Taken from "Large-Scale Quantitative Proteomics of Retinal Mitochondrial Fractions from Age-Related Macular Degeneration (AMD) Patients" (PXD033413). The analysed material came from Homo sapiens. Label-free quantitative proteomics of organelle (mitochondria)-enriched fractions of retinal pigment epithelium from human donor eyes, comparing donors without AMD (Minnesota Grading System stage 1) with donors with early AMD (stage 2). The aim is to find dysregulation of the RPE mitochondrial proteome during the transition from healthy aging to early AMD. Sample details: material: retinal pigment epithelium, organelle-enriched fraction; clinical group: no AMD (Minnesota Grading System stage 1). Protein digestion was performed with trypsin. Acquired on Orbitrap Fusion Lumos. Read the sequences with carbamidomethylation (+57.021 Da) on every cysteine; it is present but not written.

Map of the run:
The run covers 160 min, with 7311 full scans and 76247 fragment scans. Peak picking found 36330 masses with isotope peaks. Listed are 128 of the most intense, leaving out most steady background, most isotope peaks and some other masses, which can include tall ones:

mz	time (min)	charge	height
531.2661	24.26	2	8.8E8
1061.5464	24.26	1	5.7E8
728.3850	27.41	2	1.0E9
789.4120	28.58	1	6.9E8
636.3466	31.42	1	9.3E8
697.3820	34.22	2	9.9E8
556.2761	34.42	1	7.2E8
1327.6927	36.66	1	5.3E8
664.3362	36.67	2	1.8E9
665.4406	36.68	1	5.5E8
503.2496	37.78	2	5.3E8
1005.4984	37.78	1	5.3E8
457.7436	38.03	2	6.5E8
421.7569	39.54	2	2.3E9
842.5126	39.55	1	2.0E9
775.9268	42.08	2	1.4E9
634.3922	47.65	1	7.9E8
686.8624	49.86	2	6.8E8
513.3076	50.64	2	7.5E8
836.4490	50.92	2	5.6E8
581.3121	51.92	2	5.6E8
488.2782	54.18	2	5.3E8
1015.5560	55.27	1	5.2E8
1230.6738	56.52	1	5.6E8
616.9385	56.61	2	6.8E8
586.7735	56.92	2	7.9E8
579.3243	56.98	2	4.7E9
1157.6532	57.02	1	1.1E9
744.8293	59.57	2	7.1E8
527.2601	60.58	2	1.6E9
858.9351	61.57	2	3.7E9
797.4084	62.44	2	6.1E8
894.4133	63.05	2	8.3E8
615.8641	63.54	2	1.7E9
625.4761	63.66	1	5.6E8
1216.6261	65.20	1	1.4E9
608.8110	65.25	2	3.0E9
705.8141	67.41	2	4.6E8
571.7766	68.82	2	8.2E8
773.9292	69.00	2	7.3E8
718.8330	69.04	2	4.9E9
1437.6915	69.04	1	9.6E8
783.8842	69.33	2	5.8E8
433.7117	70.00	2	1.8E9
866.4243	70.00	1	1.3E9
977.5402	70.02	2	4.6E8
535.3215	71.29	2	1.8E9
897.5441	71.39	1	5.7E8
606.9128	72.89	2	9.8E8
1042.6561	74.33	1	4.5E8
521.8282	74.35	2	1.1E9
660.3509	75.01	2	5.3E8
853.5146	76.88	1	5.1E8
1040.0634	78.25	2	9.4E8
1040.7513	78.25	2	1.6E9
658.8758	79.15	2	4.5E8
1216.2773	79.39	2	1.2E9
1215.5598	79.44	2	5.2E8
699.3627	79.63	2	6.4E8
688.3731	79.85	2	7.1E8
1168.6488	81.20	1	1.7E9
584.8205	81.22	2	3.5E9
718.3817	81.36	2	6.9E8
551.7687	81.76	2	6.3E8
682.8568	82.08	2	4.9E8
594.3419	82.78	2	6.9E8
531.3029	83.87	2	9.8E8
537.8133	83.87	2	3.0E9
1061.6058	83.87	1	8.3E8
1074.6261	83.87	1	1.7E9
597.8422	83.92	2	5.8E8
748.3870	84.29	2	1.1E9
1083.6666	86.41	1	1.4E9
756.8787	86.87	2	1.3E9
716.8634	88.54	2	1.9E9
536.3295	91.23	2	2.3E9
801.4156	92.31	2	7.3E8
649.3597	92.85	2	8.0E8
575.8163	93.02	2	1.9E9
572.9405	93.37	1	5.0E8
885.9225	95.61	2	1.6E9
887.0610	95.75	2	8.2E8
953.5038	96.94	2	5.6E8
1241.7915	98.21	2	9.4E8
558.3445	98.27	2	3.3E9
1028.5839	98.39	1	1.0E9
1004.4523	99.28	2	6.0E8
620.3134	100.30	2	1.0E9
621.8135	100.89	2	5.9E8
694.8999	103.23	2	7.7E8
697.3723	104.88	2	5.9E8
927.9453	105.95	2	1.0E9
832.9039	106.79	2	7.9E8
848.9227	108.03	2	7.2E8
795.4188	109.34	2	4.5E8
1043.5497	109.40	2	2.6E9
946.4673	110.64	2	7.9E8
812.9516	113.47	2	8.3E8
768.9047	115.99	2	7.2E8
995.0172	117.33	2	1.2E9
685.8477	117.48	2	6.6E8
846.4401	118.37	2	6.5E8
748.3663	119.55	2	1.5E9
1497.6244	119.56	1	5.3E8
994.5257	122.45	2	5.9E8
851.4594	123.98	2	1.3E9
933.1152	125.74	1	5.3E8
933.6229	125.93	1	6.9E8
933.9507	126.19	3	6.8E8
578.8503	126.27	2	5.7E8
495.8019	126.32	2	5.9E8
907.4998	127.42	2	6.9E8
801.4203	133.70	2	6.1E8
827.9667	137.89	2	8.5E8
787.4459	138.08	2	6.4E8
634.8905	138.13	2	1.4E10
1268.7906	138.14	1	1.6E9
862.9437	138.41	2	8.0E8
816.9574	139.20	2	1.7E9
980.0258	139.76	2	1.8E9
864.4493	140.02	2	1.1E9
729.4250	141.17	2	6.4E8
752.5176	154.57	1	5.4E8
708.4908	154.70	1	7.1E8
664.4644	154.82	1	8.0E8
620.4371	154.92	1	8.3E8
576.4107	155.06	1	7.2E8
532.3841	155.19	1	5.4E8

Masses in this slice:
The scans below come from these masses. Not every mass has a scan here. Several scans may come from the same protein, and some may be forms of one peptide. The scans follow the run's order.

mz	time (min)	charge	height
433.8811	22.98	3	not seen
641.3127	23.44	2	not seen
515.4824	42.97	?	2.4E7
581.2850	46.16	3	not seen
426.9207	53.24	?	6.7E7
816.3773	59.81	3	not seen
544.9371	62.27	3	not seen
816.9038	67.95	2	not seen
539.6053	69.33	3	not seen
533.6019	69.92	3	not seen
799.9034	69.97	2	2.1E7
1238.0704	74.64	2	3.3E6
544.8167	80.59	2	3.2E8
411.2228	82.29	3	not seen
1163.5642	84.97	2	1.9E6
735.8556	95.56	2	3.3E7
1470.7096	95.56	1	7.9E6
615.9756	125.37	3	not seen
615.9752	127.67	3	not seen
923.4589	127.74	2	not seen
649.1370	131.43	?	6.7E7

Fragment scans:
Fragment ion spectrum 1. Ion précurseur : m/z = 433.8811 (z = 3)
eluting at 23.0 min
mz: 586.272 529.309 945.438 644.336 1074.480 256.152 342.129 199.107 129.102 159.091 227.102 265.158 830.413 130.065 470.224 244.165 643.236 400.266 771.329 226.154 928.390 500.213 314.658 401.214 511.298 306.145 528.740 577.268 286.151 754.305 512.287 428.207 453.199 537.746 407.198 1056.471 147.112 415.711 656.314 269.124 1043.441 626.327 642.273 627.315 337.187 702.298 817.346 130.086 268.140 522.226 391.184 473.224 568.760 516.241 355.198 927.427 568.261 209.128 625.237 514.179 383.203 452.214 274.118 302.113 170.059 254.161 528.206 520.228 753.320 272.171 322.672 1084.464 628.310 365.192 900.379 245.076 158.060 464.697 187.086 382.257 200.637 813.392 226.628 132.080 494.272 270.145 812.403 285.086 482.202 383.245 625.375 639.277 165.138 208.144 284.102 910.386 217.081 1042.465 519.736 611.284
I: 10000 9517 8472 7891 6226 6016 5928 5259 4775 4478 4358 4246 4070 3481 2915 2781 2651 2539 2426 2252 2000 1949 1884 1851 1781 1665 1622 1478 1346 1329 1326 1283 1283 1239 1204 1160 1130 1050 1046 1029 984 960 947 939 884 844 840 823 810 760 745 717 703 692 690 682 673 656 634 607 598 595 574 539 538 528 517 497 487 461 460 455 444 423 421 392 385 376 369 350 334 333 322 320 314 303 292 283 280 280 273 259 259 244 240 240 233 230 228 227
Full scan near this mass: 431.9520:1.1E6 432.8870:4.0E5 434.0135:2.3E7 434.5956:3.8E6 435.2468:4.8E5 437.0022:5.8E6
Leading candidate: KPEDWDERPK - 0.99
Identified fragments: 586.272 -> y9++; 529.309 -> y4+; 945.438 -> y7+; 644.336 -> y5+; 1074.480 -> y8+; 256.152 -> y4-H2O++; 342.129 -> int(PED); 129.102 -> y1-H2O+; 159.091 -> Imm-W; 227.102 -> b4-NH3++; 265.158 -> y4++; 830.413 -> y6+; 470.224 -> b4+; 244.165 -> y2+; 643.236 -> int(PEDWD); 400.266 -> y3+; 771.329 -> b6+; 226.154 -> b2+; 511.298 -> y4-H2O+; 528.740 -> b8++; 577.268 -> b9++; 286.151 -> int(ER); 754.305 -> b6-NH3+; 512.287 -> y4-NH3+; 428.207 -> precursor-NH3+++; 453.199 -> b4-NH3+; 537.746 -> y8++; 407.198 -> y6-NH3++; 1056.471 -> b8+; 147.112 -> y1+; 415.711 -> y6++; 626.327 -> y5-H2O+; 627.315 -> y5-NH3+; 337.187 -> b3-H2O+; 130.086 -> y1-NH3+; 268.140 -> int(ER-H2O); 391.184 -> y9+++; 473.224 -> y7++; 568.760 -> b9-H2O++ isotope; 355.198 -> b3+; 927.427 -> y7-H2O+; 568.261 -> b9-H2O++; 209.128 -> b2-NH3+; 383.203 -> int(ERP); 452.214 -> b4-H2O+; 274.118 -> int(DW-CO); 302.113 -> int(DW); 254.161 -> int(RP); 528.206 -> int(PEDW); 520.228 -> b8-NH3++; 753.320 -> b6-H2O+; 322.672 -> y5++; 365.192 -> int(ERP-H2O); 900.379 -> b7+; 245.076 -> int(ED); 382.257 -> y3-H2O+; 200.637 -> y3++; 813.392 -> y6-NH3+; 812.403 -> y6-H2O+; 639.277 -> b5-NH3+; 208.144 -> b2-H2O+; 217.081 -> int(ED-CO); 519.736 -> b8-H2O++

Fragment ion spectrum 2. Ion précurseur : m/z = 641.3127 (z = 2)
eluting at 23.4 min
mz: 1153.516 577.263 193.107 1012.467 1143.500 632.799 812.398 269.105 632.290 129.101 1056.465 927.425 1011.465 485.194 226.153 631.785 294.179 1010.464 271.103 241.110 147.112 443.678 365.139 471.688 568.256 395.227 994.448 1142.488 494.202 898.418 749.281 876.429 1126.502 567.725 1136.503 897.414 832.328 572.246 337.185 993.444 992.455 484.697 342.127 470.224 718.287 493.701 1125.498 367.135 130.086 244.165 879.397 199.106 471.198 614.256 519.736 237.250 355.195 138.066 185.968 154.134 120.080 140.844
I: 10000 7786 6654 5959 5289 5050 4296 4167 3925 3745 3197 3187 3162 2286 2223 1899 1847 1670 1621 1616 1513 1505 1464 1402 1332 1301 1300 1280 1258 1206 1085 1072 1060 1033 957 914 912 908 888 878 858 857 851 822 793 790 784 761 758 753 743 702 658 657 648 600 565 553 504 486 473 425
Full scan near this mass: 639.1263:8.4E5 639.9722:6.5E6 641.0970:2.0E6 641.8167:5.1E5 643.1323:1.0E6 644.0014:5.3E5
Compared with scan 1, the neutral mass is about 18.01 Da lighter. Shared peaks include scan 1's b2+, b3+, b4+, y1+ and y2+. Moved by the same mass, divided by the ion's charge: scan 1's b8++ to 519.736, b9++ to 568.256, y6+ to 812.398, y7+ to 927.425, y8+ to 1056.465.
Leading candidate: KPEDWD(-18.01)ERPK - 0.80; alternatively KPEDWDE(-18.01)RPK - 0.05; alternatively anything else - 0.15
The site of the modification is ambiguous.
Identified fragments (first sequence): 1153.516 -> y9+; 577.263 -> y9++; 632.799 -> precursor-NH3++; 812.398 -> y6+; 129.101 -> y1-H2O+; 1056.465 -> y8+; 927.425 -> y7+; 226.153 -> b2+; 147.112 -> y1+; 568.256 -> b9++; 337.185 -> b3-H2O+; 342.127 -> int(PED); 470.224 -> b4+; 130.086 -> y1-NH3+; 244.165 -> y2+; 519.736 -> b8++; 355.195 -> b3+

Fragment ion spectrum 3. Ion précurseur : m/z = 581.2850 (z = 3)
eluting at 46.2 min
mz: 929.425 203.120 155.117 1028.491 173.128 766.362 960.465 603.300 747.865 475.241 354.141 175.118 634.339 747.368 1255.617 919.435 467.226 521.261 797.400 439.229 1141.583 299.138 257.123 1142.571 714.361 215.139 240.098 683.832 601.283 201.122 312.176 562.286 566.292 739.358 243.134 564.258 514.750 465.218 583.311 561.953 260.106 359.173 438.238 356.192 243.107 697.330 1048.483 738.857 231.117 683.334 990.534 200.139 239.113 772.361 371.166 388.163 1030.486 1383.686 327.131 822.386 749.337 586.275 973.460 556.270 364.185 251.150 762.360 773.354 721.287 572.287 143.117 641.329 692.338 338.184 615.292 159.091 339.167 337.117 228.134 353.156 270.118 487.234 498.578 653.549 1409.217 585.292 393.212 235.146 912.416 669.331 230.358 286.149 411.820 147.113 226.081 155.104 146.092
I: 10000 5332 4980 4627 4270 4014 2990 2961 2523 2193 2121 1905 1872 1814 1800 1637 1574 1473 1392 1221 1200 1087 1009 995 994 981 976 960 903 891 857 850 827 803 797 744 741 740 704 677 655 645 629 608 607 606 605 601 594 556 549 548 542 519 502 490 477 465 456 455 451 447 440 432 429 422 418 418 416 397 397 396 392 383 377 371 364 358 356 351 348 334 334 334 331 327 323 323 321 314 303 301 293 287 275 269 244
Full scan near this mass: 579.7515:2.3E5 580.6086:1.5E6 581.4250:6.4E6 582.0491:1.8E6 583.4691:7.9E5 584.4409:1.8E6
Leading candidate: VMQQNLVYYQYHR - 0.99
Identified fragments: 929.425 -> y6+; 203.120 -> a2+; 1028.491 -> y7+; 766.362 -> y5+; 603.300 -> y4+; 747.865 -> y11-NH3++; 475.241 -> y3+; 175.118 -> y1+; 1255.617 -> y9+; 1141.583 -> y8+; 299.138 -> int(YY-CO); 257.123 -> int(QQ); 714.361 -> b6+; 683.832 -> y10-NH3++; 601.283 -> b5+; 312.176 -> y2+; 514.750 -> y7++; 465.218 -> y6++; 260.106 -> int(MQ); 359.173 -> b3+; 356.192 -> int(QNL); 243.107 -> int(QN); 697.330 -> b6-NH3+; 231.117 -> b2+; 200.139 -> int(NL-CO); 371.166 -> int(QQN); 388.163 -> int(MQQ); 1383.686 -> y10+; 327.131 -> int(YY); 749.337 -> y5-NH3+; 586.275 -> y4-NH3+; 692.338 -> y10++; 228.134 -> int(NL); 487.234 -> b4+; 585.292 -> y4-H2O+; 912.416 -> y6-NH3+
Probably mixed in: SIYYITGESK, 2+, precursor 580.79. Ions: 147.113 -> y1+; 201.122 -> b2+; 364.185 -> b3+; 634.339 -> y6+; 797.400 -> y7+; 960.465 -> y8+

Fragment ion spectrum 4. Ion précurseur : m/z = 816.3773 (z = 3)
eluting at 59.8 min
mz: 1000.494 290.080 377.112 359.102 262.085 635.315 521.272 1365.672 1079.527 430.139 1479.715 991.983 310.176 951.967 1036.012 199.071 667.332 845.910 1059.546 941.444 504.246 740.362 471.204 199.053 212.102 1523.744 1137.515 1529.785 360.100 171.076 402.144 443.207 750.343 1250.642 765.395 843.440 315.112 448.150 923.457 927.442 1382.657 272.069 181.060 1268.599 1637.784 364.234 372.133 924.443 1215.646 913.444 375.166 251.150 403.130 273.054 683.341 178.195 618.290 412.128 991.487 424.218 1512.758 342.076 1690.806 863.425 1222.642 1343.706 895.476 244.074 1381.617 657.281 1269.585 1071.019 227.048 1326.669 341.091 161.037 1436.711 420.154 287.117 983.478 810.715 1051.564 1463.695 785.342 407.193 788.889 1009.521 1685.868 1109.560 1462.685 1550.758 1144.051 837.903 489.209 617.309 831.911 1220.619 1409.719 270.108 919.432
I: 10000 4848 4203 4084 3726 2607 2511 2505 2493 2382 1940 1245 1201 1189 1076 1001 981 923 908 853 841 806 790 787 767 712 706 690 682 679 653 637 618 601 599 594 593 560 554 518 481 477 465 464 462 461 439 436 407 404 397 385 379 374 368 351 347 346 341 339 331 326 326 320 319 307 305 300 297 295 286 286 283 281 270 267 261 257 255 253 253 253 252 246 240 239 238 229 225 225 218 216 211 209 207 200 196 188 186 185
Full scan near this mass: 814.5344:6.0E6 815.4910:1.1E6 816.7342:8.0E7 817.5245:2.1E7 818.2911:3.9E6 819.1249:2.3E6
Leading candidate: CESAPGCGVWQRPVIDNPNYK - 0.99
Identified fragments: 1000.494 -> y17++; 290.080 -> b2+; 377.112 -> b3+; 359.102 -> b3-H2O+; 262.085 -> a2+; 635.315 -> y5+; 521.272 -> y4+; 1079.527 -> y19++; 430.139 -> b4-H2O+; 991.983 -> y17-NH3++; 310.176 -> y2+; 951.967 -> y16++; 1036.012 -> y18++; 1059.546 -> y9+; 504.246 -> y4-NH3+; 471.204 -> int(PGCGV); 212.102 -> int(NP); 1529.785 -> y12+; 750.343 -> y6+; 765.395 -> y12++; 843.440 -> y14++; 315.112 -> int(PGC); 448.150 -> b4+; 923.457 -> y15++; 272.069 -> b2-H2O+; 372.133 -> int(PGCG); 1215.646 -> y10+; 375.166 -> int(PNY); 618.290 -> y5-NH3+; 991.487 -> y17-H2O++; 424.218 -> y3+; 1512.758 -> y12-NH3+; 863.425 -> y7+; 1343.706 -> y11+; 657.281 -> int(PGCGVW); 1071.019 -> y19-NH3++; 1326.669 -> y11-NH3+; 420.154 -> a4+; 407.193 -> y3-NH3+; 1685.868 -> y14+; 1144.051 -> y20++; 489.209 -> int(NPNY)

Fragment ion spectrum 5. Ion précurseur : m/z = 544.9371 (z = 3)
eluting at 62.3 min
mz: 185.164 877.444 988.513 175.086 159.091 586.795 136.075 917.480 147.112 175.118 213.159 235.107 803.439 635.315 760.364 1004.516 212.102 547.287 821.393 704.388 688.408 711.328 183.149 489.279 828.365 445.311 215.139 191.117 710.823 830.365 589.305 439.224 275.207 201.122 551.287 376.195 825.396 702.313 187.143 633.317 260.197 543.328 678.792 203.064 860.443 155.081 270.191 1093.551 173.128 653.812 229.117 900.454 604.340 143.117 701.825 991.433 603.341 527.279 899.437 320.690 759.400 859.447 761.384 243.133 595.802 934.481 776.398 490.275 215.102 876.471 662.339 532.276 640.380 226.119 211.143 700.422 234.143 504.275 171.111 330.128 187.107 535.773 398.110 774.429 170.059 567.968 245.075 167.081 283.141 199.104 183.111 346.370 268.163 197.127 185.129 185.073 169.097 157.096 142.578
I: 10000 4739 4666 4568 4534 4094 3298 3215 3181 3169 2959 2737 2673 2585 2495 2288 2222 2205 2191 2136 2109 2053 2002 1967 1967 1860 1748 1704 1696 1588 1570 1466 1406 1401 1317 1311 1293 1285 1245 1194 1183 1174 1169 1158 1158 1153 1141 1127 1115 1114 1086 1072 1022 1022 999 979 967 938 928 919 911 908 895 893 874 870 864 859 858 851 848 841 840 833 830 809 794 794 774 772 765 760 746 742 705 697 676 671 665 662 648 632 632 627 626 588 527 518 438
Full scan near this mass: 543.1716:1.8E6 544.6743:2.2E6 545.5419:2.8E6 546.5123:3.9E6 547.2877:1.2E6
Leading candidate: IVDDW(+15.99)ANDGWGLKK - 0.70; alternatively anything else - 0.30
Identified fragments: 185.164 -> a2+; 988.513 -> y9+; 159.091 -> Imm-W; 586.795 -> y10-H2O++; 917.480 -> y8+; 147.112 -> y1+; 213.159 -> b2+; 803.439 -> y7+; 760.364 -> y13++; 688.408 -> y6+; 711.328 -> y12++ isotope; 445.311 -> y4+; 710.823 -> y12++; 830.365 -> b7+; 275.207 -> y2+; 702.313 -> y12-NH3++; 900.454 -> y8-NH3+; 701.825 -> y12-H2O++; 595.802 -> y10++; 330.128 -> int(VDD)

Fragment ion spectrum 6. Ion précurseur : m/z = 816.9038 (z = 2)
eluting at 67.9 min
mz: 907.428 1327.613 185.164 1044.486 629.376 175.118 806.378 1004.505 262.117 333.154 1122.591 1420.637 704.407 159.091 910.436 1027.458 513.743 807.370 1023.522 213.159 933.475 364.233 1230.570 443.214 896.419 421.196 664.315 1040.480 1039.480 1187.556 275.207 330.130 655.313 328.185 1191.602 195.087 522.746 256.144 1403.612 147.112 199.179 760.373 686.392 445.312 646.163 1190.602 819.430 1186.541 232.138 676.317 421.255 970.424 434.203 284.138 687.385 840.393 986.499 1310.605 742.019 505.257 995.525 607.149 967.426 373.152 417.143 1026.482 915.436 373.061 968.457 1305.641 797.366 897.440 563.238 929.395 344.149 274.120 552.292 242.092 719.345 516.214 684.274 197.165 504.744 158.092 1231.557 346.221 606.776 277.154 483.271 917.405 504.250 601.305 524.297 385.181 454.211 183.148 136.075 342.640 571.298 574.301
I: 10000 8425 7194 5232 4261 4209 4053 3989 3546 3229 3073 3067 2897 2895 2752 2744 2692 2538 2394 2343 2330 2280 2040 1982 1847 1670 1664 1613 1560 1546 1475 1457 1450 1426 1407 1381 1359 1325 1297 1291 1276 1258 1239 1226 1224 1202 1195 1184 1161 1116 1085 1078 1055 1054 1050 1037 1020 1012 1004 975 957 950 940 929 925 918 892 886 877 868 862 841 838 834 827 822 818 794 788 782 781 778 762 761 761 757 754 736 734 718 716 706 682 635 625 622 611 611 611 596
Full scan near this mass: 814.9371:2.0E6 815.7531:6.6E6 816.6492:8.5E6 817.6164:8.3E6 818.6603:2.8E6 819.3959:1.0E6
Leading candidate: IVDDWANDGW(+15.99)GLKK - 0.75; alternatively anything else - 0.25
Identified fragments: 185.164 -> a2+; 1004.505 -> y9+; 1420.637 -> y12+; 704.407 -> y6+; 159.091 -> Imm-W; 213.159 -> b2+; 933.475 -> y8+; 443.214 -> b4+; 275.207 -> y2+; 330.130 -> int(VDD); 328.185 -> b3+; 1191.602 -> y10+ isotope; 1403.612 -> y12-NH3+; 147.112 -> y1+; 445.312 -> y4+; 1190.602 -> y10+; 819.430 -> y7+; 687.385 -> y6-NH3+; 986.499 -> y9-H2O+; 373.152 -> int(DWA); 929.395 -> b8+

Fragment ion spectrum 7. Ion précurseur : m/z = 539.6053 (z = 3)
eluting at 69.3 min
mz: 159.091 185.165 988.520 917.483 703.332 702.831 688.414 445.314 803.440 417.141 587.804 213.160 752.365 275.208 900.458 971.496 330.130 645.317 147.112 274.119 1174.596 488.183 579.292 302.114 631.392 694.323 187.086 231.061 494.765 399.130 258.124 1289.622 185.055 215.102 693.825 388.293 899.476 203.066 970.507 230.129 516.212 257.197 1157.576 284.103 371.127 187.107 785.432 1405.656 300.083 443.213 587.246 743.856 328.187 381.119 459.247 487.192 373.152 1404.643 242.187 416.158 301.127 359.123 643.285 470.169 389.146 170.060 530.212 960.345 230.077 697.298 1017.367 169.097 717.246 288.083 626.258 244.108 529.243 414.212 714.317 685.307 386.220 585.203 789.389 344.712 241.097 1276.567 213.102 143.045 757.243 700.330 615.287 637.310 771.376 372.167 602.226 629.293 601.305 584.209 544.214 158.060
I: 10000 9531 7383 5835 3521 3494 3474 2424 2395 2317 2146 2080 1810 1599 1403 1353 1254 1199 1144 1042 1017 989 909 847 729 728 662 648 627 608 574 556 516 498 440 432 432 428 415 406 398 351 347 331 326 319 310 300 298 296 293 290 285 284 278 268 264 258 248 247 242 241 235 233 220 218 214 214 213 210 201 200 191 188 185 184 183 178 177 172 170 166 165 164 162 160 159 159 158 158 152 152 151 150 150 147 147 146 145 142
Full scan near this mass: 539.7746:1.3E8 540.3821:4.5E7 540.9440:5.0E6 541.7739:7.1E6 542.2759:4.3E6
Leading candidate: IVDDWANDGWGLKK - 0.99
Identified fragments: 159.091 -> Imm-W; 185.165 -> a2+; 988.520 -> y9+; 917.483 -> y8+; 703.332 -> y12++ isotope; 702.831 -> y12++; 688.414 -> y6+; 445.314 -> y4+; 803.440 -> y7+; 417.141 -> int(DDW); 587.804 -> y10++; 213.160 -> b2+; 752.365 -> y13++; 275.208 -> y2+; 900.458 -> y8-NH3+; 971.496 -> y9-NH3+; 330.130 -> int(VDD); 645.317 -> y11++; 147.112 -> y1+; 274.119 -> int(DW-CO); 1174.596 -> y10+; 579.292 -> y10-NH3++; 302.114 -> int(DW); 631.392 -> y5+; 694.323 -> y12-NH3++; 231.061 -> int(DD); 494.765 -> y9++; 258.124 -> int(WA); 1289.622 -> y11+; 215.102 -> int(VD); 693.825 -> y12-H2O++; 388.293 -> y3+; 899.476 -> y8-H2O+; 203.066 -> int(DD-CO); 970.507 -> y9-H2O+; 230.129 -> int(WA-CO); 516.212 -> int(VDDW); 257.197 -> y2-H2O+; 1157.576 -> y10-NH3+; 187.107 -> int(VD-CO); 785.432 -> y7-H2O+; 1405.656 -> y12+ isotope; 443.213 -> b4+; 743.856 -> y13-NH3++; 328.187 -> b3+; 459.247 -> y8++; 487.192 -> int(DWAN); 373.152 -> int(DWA); 1404.643 -> y12+; 242.187 -> int(LK); 416.158 -> int(DGWG); 301.127 -> int(GWG); 230.077 -> int(ND); 244.108 -> int(GW); 414.212 -> int(GWGL); 344.712 -> y6++; 700.330 -> b6+; 372.167 -> int(WAN); 629.293 -> b5+

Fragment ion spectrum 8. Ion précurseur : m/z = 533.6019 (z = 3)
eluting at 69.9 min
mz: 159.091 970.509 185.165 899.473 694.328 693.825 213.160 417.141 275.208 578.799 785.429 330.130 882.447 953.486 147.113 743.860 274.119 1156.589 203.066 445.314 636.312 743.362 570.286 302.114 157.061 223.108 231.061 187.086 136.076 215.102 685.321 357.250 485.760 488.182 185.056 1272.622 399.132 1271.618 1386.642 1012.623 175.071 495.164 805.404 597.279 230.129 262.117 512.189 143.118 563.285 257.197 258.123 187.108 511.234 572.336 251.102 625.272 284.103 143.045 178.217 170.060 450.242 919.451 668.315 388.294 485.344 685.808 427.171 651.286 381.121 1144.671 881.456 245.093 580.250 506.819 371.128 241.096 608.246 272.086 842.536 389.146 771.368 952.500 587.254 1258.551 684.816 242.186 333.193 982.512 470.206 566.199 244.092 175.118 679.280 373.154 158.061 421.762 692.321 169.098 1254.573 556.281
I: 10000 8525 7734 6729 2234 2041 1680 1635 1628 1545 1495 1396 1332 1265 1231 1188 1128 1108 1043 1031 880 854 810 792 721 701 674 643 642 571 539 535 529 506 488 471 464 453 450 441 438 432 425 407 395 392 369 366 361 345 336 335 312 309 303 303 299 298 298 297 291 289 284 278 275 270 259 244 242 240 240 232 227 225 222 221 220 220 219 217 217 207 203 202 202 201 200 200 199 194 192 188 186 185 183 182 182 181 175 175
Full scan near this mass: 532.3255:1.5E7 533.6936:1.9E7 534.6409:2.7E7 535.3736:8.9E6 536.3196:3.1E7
Relative to scan 7, this peptide measures about 18.01 Da lighter. Recurring here: scan 7's b2+, y1+, y2+, y3+ and y4+. Moved by the same mass, divided by the ion's charge: that scan's y7+ to 785.429, y8+ to 899.473, y8++ to 450.242, y9+ to 970.509, y9++ to 485.760.
Leading candidate: IVDDWAND(-18.01)GWGLKK - 0.85; alternatively anything else - 0.15
Identified fragments: 159.091 -> Imm-W; 970.509 -> y9+; 185.165 -> a2+; 899.473 -> y8+; 694.328 -> y12++ isotope; 693.825 -> y12++; 213.160 -> b2+; 417.141 -> int(DDW); 275.208 -> y2+; 578.799 -> y10++; 785.429 -> y7+; 330.130 -> int(VDD); 882.447 -> y8-NH3+; 953.486 -> y9-NH3+; 147.113 -> y1+; 743.860 -> y13++ isotope; 274.119 -> int(DW-CO); 1156.589 -> y10+; 203.066 -> int(DD-CO); 445.314 -> y4+; 636.312 -> y11++; 743.362 -> y13++; 570.286 -> y10-NH3++; 302.114 -> int(DW); 231.061 -> int(DD); 215.102 -> int(VD); 485.760 -> y9++; 1272.622 -> y11+ isotope; 1271.618 -> y11+; 1386.642 -> y12+; 230.129 -> int(WA-CO); 257.197 -> y2-H2O+; 258.123 -> int(WA); 187.108 -> int(VD-CO); 450.242 -> y8++; 388.294 -> y3+; 881.456 -> y8-H2O+; 952.500 -> y9-H2O+; 684.816 -> y12-H2O++; 242.186 -> int(LK)

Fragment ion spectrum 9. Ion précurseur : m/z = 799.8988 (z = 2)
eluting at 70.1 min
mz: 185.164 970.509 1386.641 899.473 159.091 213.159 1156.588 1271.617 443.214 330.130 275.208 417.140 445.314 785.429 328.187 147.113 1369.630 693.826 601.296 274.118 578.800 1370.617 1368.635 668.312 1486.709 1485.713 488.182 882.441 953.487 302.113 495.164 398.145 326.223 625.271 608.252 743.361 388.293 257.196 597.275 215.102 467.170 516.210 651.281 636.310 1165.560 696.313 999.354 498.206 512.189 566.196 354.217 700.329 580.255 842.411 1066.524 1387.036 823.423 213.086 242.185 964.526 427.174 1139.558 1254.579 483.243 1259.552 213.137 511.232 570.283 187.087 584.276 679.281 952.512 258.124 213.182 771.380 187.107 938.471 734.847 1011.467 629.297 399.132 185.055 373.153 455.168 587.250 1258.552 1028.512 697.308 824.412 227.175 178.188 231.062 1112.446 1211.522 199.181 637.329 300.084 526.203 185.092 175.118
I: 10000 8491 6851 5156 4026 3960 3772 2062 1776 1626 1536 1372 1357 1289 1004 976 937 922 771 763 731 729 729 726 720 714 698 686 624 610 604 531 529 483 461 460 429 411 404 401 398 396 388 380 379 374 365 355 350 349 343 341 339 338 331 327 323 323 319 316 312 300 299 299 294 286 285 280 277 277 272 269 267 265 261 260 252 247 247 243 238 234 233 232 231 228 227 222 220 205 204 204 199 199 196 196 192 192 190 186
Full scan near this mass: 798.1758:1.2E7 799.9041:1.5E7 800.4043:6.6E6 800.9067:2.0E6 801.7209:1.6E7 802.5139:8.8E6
The same neutral mass as scan 8, in a different charge state and at about the same time. Recurring here: that scan's y9+, y10+, y10++, y11+, y11++, y12+, y12++ and y13++.
Leading candidate: IVDDWAND(-18.01)GWGLKK - 0.85; alternatively anything else - 0.15
Identified fragments: 185.164 -> a2+; 970.509 -> y9+; 1386.641 -> y12+; 899.473 -> y8+; 159.091 -> Imm-W; 213.159 -> b2+; 1156.588 -> y10+; 1271.617 -> y11+; 443.214 -> b4+; 330.130 -> int(VDD); 275.208 -> y2+; 417.140 -> int(DDW); 445.314 -> y4+; 785.429 -> y7+; 328.187 -> b3+; 147.113 -> y1+; 1369.630 -> y12-NH3+; 693.826 -> y12++; 601.296 -> a5+; 274.118 -> int(DW-CO); 578.800 -> y10++; 1368.635 -> y12-H2O+; 1486.709 -> y13+ isotope; 1485.713 -> y13+; 882.441 -> y8-NH3+; 953.487 -> y9-NH3+; 302.113 -> int(DW); 398.145 -> int(D(-18.01)GWG); 743.361 -> y13++; 388.293 -> y3+; 257.196 -> y2-H2O+; 215.102 -> int(VD); 516.210 -> int(VDDW); 636.310 -> y11++; 700.329 -> b6+; 242.185 -> int(LK); 1139.558 -> y10-NH3+; 1254.579 -> y11-NH3+; 570.283 -> y10-NH3++; 258.124 -> int(WA); 187.107 -> int(VD-CO); 734.847 -> y13-NH3++; 629.297 -> b5+; 373.153 -> int(DWA); 455.168 -> int(ND(-18.01)GW); 231.062 -> int(DD); 1211.522 -> b11+

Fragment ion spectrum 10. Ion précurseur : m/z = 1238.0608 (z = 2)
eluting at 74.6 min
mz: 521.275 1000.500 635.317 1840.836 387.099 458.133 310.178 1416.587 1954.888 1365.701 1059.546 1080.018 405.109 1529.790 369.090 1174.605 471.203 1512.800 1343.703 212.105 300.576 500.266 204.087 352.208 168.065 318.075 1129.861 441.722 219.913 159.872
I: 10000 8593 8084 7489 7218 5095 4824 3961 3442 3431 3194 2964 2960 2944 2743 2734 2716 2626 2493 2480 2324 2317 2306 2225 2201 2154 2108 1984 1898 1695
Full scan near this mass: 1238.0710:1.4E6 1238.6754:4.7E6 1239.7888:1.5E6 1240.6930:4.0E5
Leading candidate: (+27.99)-CESAPGCGVWQRPVIDNPNYK - 0.40; alternatively anything else - 0.60
Identified fragments: 521.275 -> y4+; 1000.500 -> y17++; 635.317 -> y5+; 1840.836 -> b16+; 387.099 -> b3-H2O+; 458.133 -> b4-H2O+; 310.178 -> y2+; 1416.587 -> b12+; 1059.546 -> y9+; 405.109 -> b3+; 1529.790 -> y12+; 471.203 -> int(PGCGV); 1343.703 -> y11+; 212.105 -> int(NP); 318.075 -> b2+

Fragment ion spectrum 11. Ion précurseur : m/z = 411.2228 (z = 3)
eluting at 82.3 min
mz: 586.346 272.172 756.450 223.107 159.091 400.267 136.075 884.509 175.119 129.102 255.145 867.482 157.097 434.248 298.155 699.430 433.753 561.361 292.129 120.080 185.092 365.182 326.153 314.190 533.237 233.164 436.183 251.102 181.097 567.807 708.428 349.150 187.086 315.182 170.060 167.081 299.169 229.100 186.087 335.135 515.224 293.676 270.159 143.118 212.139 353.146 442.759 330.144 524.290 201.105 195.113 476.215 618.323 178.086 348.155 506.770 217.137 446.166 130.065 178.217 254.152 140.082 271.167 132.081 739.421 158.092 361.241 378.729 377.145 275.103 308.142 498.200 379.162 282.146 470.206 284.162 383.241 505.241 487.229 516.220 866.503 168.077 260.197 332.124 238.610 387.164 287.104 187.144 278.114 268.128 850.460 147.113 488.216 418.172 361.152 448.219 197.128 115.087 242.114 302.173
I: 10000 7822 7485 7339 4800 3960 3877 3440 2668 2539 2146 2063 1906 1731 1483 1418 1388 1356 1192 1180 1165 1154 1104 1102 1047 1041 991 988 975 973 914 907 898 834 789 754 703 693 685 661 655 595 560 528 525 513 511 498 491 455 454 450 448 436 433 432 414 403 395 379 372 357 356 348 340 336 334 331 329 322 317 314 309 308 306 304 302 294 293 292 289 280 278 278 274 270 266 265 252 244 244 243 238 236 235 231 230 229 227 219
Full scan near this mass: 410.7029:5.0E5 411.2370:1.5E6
Leading candidate: PSYQGIWKPR - 0.99
Identified fragments: 586.346 -> y4+; 272.172 -> y2+; 756.450 -> y6+; 223.107 -> int(SY-CO); 159.091 -> Imm-W; 400.267 -> y3+; 136.075 -> Imm-Y; 884.509 -> y7+; 175.119 -> y1+; 255.145 -> y2-NH3+; 867.482 -> y7-NH3+; 157.097 -> a2+; 434.248 -> y7-NH3++; 699.430 -> y5+; 292.129 -> int(YQ); 185.092 -> b2+; 533.237 -> b5+; 436.183 -> int(SYQG); 251.102 -> int(SY); 567.807 -> y9++; 349.150 -> int(YQG); 315.182 -> int(WK); 167.081 -> b2-H2O+; 299.169 -> int(QGI); 186.087 -> int(QG); 515.224 -> b5-H2O+; 293.676 -> y4++; 442.759 -> y7++; 330.144 -> b3-H2O+; 524.290 -> y8++; 476.215 -> b4+; 348.155 -> b3+; 739.421 -> y6-NH3+; 158.092 -> y1-NH3+; 378.729 -> y6++; 379.162 -> int(SYQ); 383.241 -> y3-NH3+; 505.241 -> a5+; 361.152 -> int(SYQ-H2O); 448.219 -> a4+

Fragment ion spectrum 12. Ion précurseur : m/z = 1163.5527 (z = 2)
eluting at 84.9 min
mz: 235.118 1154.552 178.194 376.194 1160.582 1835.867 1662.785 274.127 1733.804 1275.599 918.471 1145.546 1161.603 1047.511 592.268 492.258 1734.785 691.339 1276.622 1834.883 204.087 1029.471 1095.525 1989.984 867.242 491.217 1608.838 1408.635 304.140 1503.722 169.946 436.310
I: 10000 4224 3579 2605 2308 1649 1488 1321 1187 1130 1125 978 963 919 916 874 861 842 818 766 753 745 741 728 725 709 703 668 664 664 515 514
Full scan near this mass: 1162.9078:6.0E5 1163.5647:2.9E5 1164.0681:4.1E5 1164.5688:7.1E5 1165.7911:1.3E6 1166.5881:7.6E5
Leading candidate: HPSAVTACNLDLENLVTDSNR - 0.99
Identified fragments: 235.118 -> b2+; 1154.552 -> precursor-H2O++; 376.194 -> y3+; 1160.582 -> y10+; 1835.867 -> b17+; 1662.785 -> y14+; 1733.804 -> y15+; 1275.599 -> y11+; 918.471 -> y8+; 1047.511 -> y9+; 592.268 -> y5+; 492.258 -> b5+; 691.339 -> y6+; 1834.883 -> y16+; 491.217 -> y4+; 1408.635 -> b13+; 304.140 -> b3-H2O+

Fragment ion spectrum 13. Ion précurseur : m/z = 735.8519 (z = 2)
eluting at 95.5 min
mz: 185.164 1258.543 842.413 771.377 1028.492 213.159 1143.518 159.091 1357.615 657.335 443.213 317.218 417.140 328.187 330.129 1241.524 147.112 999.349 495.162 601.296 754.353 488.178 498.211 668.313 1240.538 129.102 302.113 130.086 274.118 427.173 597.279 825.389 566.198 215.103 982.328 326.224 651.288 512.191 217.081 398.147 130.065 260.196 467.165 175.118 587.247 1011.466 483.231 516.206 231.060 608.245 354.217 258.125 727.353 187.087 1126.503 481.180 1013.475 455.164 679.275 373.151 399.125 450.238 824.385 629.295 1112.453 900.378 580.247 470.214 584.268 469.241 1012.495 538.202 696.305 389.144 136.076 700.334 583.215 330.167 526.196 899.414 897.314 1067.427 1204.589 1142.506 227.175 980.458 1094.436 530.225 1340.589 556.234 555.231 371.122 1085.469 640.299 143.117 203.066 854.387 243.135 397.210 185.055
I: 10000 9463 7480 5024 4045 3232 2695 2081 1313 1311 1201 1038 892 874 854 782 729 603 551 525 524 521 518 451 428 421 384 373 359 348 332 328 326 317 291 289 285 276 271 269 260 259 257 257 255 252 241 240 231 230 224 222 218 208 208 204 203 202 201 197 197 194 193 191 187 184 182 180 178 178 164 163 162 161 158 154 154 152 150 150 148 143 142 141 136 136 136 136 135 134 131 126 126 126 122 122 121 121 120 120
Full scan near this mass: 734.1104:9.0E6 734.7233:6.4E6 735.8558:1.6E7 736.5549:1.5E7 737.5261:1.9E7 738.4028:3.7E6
Compared with scan 9, the neutral mass is about 128.09 Da lighter. Shared peaks include scan 9's b2+, b3+, b4+, b5+, b6+ and y1+. Shifted by that mass: that scan's y3+ to 260.196 (y2+ here), y4+ to 317.218 (y3+ here), y7+ to 657.335 (y6+ here), y8+ to 771.377 (y7+ here), y9+ to 842.413 (y8+ here).
Leading candidate: IVDDWAND(-18.01)GWGLK - 0.85; alternatively anything else - 0.15
Identified fragments: 185.164 -> a2+; 1258.543 -> y11+; 842.413 -> y8+; 771.377 -> y7+; 1028.492 -> y9+; 213.159 -> b2+; 1143.518 -> y10+; 159.091 -> Imm-W; 1357.615 -> y12+; 657.335 -> y6+; 443.213 -> b4+; 317.218 -> y3+; 417.140 -> int(DDW); 328.187 -> b3+; 330.129 -> int(VDD); 1241.524 -> y11-NH3+; 147.112 -> y1+; 601.296 -> a5+; 754.353 -> y7-NH3+; 488.178 -> int(DDWA); 1240.538 -> y11-H2O+; 129.102 -> y1-H2O+; 302.113 -> int(DW); 130.086 -> y1-NH3+; 274.118 -> int(DW-CO); 825.389 -> y8-NH3+; 215.103 -> int(VD); 398.147 -> int(D(-18.01)GWG); 260.196 -> y2+; 1011.466 -> y9-NH3+; 516.206 -> int(VDDW); 231.060 -> int(DD); 258.125 -> int(WA); 1126.503 -> y10-NH3+; 455.164 -> int(ND(-18.01)GW); 373.151 -> int(DWA); 629.295 -> b5+; 700.334 -> b6+; 1340.589 -> y12-NH3+; 203.066 -> int(DD-CO)

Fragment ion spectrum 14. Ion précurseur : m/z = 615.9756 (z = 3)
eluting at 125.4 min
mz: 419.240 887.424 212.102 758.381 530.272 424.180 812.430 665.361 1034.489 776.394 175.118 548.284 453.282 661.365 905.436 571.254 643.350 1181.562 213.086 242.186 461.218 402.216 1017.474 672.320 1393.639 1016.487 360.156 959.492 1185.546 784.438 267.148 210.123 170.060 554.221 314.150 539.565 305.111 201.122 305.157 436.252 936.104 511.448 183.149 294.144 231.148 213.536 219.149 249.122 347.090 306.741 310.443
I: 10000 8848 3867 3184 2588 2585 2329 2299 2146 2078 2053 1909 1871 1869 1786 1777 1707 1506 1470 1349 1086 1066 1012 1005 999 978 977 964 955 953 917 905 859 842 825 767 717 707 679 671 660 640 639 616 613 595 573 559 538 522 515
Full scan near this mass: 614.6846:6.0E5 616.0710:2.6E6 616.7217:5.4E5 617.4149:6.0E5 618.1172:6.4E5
Leading candidate: KIPNPDFFED(-18.01)LEPFR - 0.70; alternatively KIPNPDFFE(-18.01)DLEPFR - 0.15; alternatively anything else - 0.15
The site of the modification is ambiguous.
Identified fragments (first sequence): 419.240 -> y3+; 887.424 -> y7+; 212.102 -> int(PN); 758.381 -> y6+; 530.272 -> y4-H2O+; 424.180 -> int(PNPD); 812.430 -> b7+; 665.361 -> b6+; 1034.489 -> y8+; 175.118 -> y1+; 548.284 -> y4+; 453.282 -> b4+; 661.365 -> y5+; 571.254 -> int(PNPDF); 643.350 -> y5-H2O+; 1181.562 -> y9+; 213.086 -> int(PD); 242.186 -> b2+; 402.216 -> y3-NH3+; 1017.474 -> y8-NH3+; 1393.639 -> y11+; 1016.487 -> y8-H2O+; 360.156 -> int(PDF); 959.492 -> b8+; 1185.546 -> b10+; 784.438 -> a7+; 210.123 -> y3++; 305.157 -> y2-NH3+; 436.252 -> b4-NH3+

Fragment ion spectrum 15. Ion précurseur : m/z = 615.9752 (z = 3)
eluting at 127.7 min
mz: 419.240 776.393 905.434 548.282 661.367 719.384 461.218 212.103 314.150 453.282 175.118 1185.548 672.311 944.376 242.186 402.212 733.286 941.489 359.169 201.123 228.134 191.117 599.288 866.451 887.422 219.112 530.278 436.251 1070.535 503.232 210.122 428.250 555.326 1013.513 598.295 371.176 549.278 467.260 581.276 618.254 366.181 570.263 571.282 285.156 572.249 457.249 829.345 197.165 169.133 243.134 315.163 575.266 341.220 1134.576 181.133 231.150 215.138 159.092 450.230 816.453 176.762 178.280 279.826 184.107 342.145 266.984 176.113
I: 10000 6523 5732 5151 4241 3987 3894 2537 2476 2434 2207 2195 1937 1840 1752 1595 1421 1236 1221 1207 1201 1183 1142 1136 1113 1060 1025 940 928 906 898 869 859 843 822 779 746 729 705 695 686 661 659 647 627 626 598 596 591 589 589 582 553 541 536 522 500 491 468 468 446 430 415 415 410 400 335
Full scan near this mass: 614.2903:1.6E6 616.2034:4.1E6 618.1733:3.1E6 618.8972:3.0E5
Leading candidate: KIPNPD(-18.01)FFEDLEPFR - 0.85; alternatively anything else - 0.15
Identified fragments: 419.240 -> y3+; 776.393 -> y6+; 905.434 -> y7+; 548.282 -> y4+; 661.367 -> y5+; 212.103 -> int(PN); 453.282 -> b4+; 175.118 -> y1+; 1185.548 -> b10+; 242.186 -> b2+; 402.212 -> y3-NH3+; 733.286 -> int(PD(-18.01)FFED); 941.489 -> b8+; 887.422 -> y7-H2O+; 530.278 -> y4-H2O+; 436.251 -> b4-NH3+; 1070.535 -> b9+; 503.232 -> y12+++; 210.122 -> y3++; 618.254 -> int(PD(-18.01)FFE); 243.134 -> int(LE); 215.138 -> int(LE-CO); 184.107 -> int(PN-CO); 342.145 -> int(PD(-18.01)F)

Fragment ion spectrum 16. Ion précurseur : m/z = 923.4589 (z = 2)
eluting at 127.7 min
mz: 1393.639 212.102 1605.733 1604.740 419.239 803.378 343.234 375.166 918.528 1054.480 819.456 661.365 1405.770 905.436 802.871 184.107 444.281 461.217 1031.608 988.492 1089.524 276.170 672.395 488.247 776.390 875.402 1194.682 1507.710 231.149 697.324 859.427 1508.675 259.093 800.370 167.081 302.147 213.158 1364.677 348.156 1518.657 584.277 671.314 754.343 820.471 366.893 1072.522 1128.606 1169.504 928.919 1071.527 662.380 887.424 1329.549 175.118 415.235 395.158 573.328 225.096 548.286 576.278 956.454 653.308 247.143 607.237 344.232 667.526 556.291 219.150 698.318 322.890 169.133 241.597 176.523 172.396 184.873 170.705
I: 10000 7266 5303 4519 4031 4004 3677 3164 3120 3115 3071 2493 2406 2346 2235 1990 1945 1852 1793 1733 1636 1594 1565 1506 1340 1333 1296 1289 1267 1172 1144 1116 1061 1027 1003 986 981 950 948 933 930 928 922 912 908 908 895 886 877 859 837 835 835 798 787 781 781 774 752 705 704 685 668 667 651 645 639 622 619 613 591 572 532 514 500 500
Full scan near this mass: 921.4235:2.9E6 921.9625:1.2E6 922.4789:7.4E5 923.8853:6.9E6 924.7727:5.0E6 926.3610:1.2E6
Same neutral mass as scan 15, at another charge and at about the same time. Shared peaks include that scan's y1+, y3+, y4+, y5+, y6+ and y7+.
Leading candidate: KIPNPD(-18.01)FFEDLEPFR - 0.85; alternatively anything else - 0.15
Identified fragments: 1393.639 -> y11+; 1605.733 -> y13+ isotope; 1604.740 -> y13+; 419.239 -> y3+; 803.378 -> y13++ isotope; 661.365 -> y5+; 905.436 -> y7+; 802.871 -> y13++; 776.390 -> y6+; 697.324 -> y11++; 584.277 -> b10-H2O++; 754.343 -> y12++; 887.424 -> y7-H2O+; 175.118 -> y1+; 548.286 -> y4+

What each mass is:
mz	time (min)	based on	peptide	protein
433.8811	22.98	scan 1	KPEDWDERPK	CANX
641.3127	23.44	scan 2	KPEDWD(-18.01)ERPK (site uncertain)	CANX
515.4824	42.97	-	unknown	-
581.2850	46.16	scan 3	VMQQNLVYYQYHR	CRTAP
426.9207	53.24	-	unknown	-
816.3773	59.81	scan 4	CESAPGCGVWQRPVIDNPNYK	CANX
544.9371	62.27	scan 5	IVDDW(+15.99)ANDGWGLKK (uncertain)	CANX, if the peptide is right
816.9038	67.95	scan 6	IVDDWANDGW(+15.99)GLKK (uncertain)	CANX, if the peptide is right
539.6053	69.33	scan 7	IVDDWANDGWGLKK	CANX
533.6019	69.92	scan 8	IVDDWAND(-18.01)GWGLKK	CANX
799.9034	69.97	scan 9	IVDDWAND(-18.01)GWGLKK	CANX
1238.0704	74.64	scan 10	(+27.99)-CESAPGCGVWQRPVIDNPNYK (only a guess)	CANX, if the peptide is right
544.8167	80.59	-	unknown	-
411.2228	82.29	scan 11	PSYQGIWKPR	CANX
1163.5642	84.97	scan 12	HPSAVTACNLDLENLVTDSNR	COPG1
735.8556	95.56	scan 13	IVDDWAND(-18.01)GWGLK	CANX
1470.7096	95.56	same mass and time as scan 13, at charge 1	IVDDWAND(-18.01)GWGLK	CANX
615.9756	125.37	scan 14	KIPNPDFFED(-18.01)LEPFR (site uncertain)	CANX
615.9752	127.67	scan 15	KIPNPD(-18.01)FFEDLEPFR	CANX
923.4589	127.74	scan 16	KIPNPD(-18.01)FFEDLEPFR	CANX
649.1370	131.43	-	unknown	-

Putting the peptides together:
- Scans 1, 2, 4, 7, 8, 9, 11, 13, 14, 15 and 16: 6 peptides of Calnexin (CANX, P27824). These scans cover residues 283-292, 360-380, 391-415 and 446-459 of its 592 residues. Scans 5, 6 and 10 may belong here too.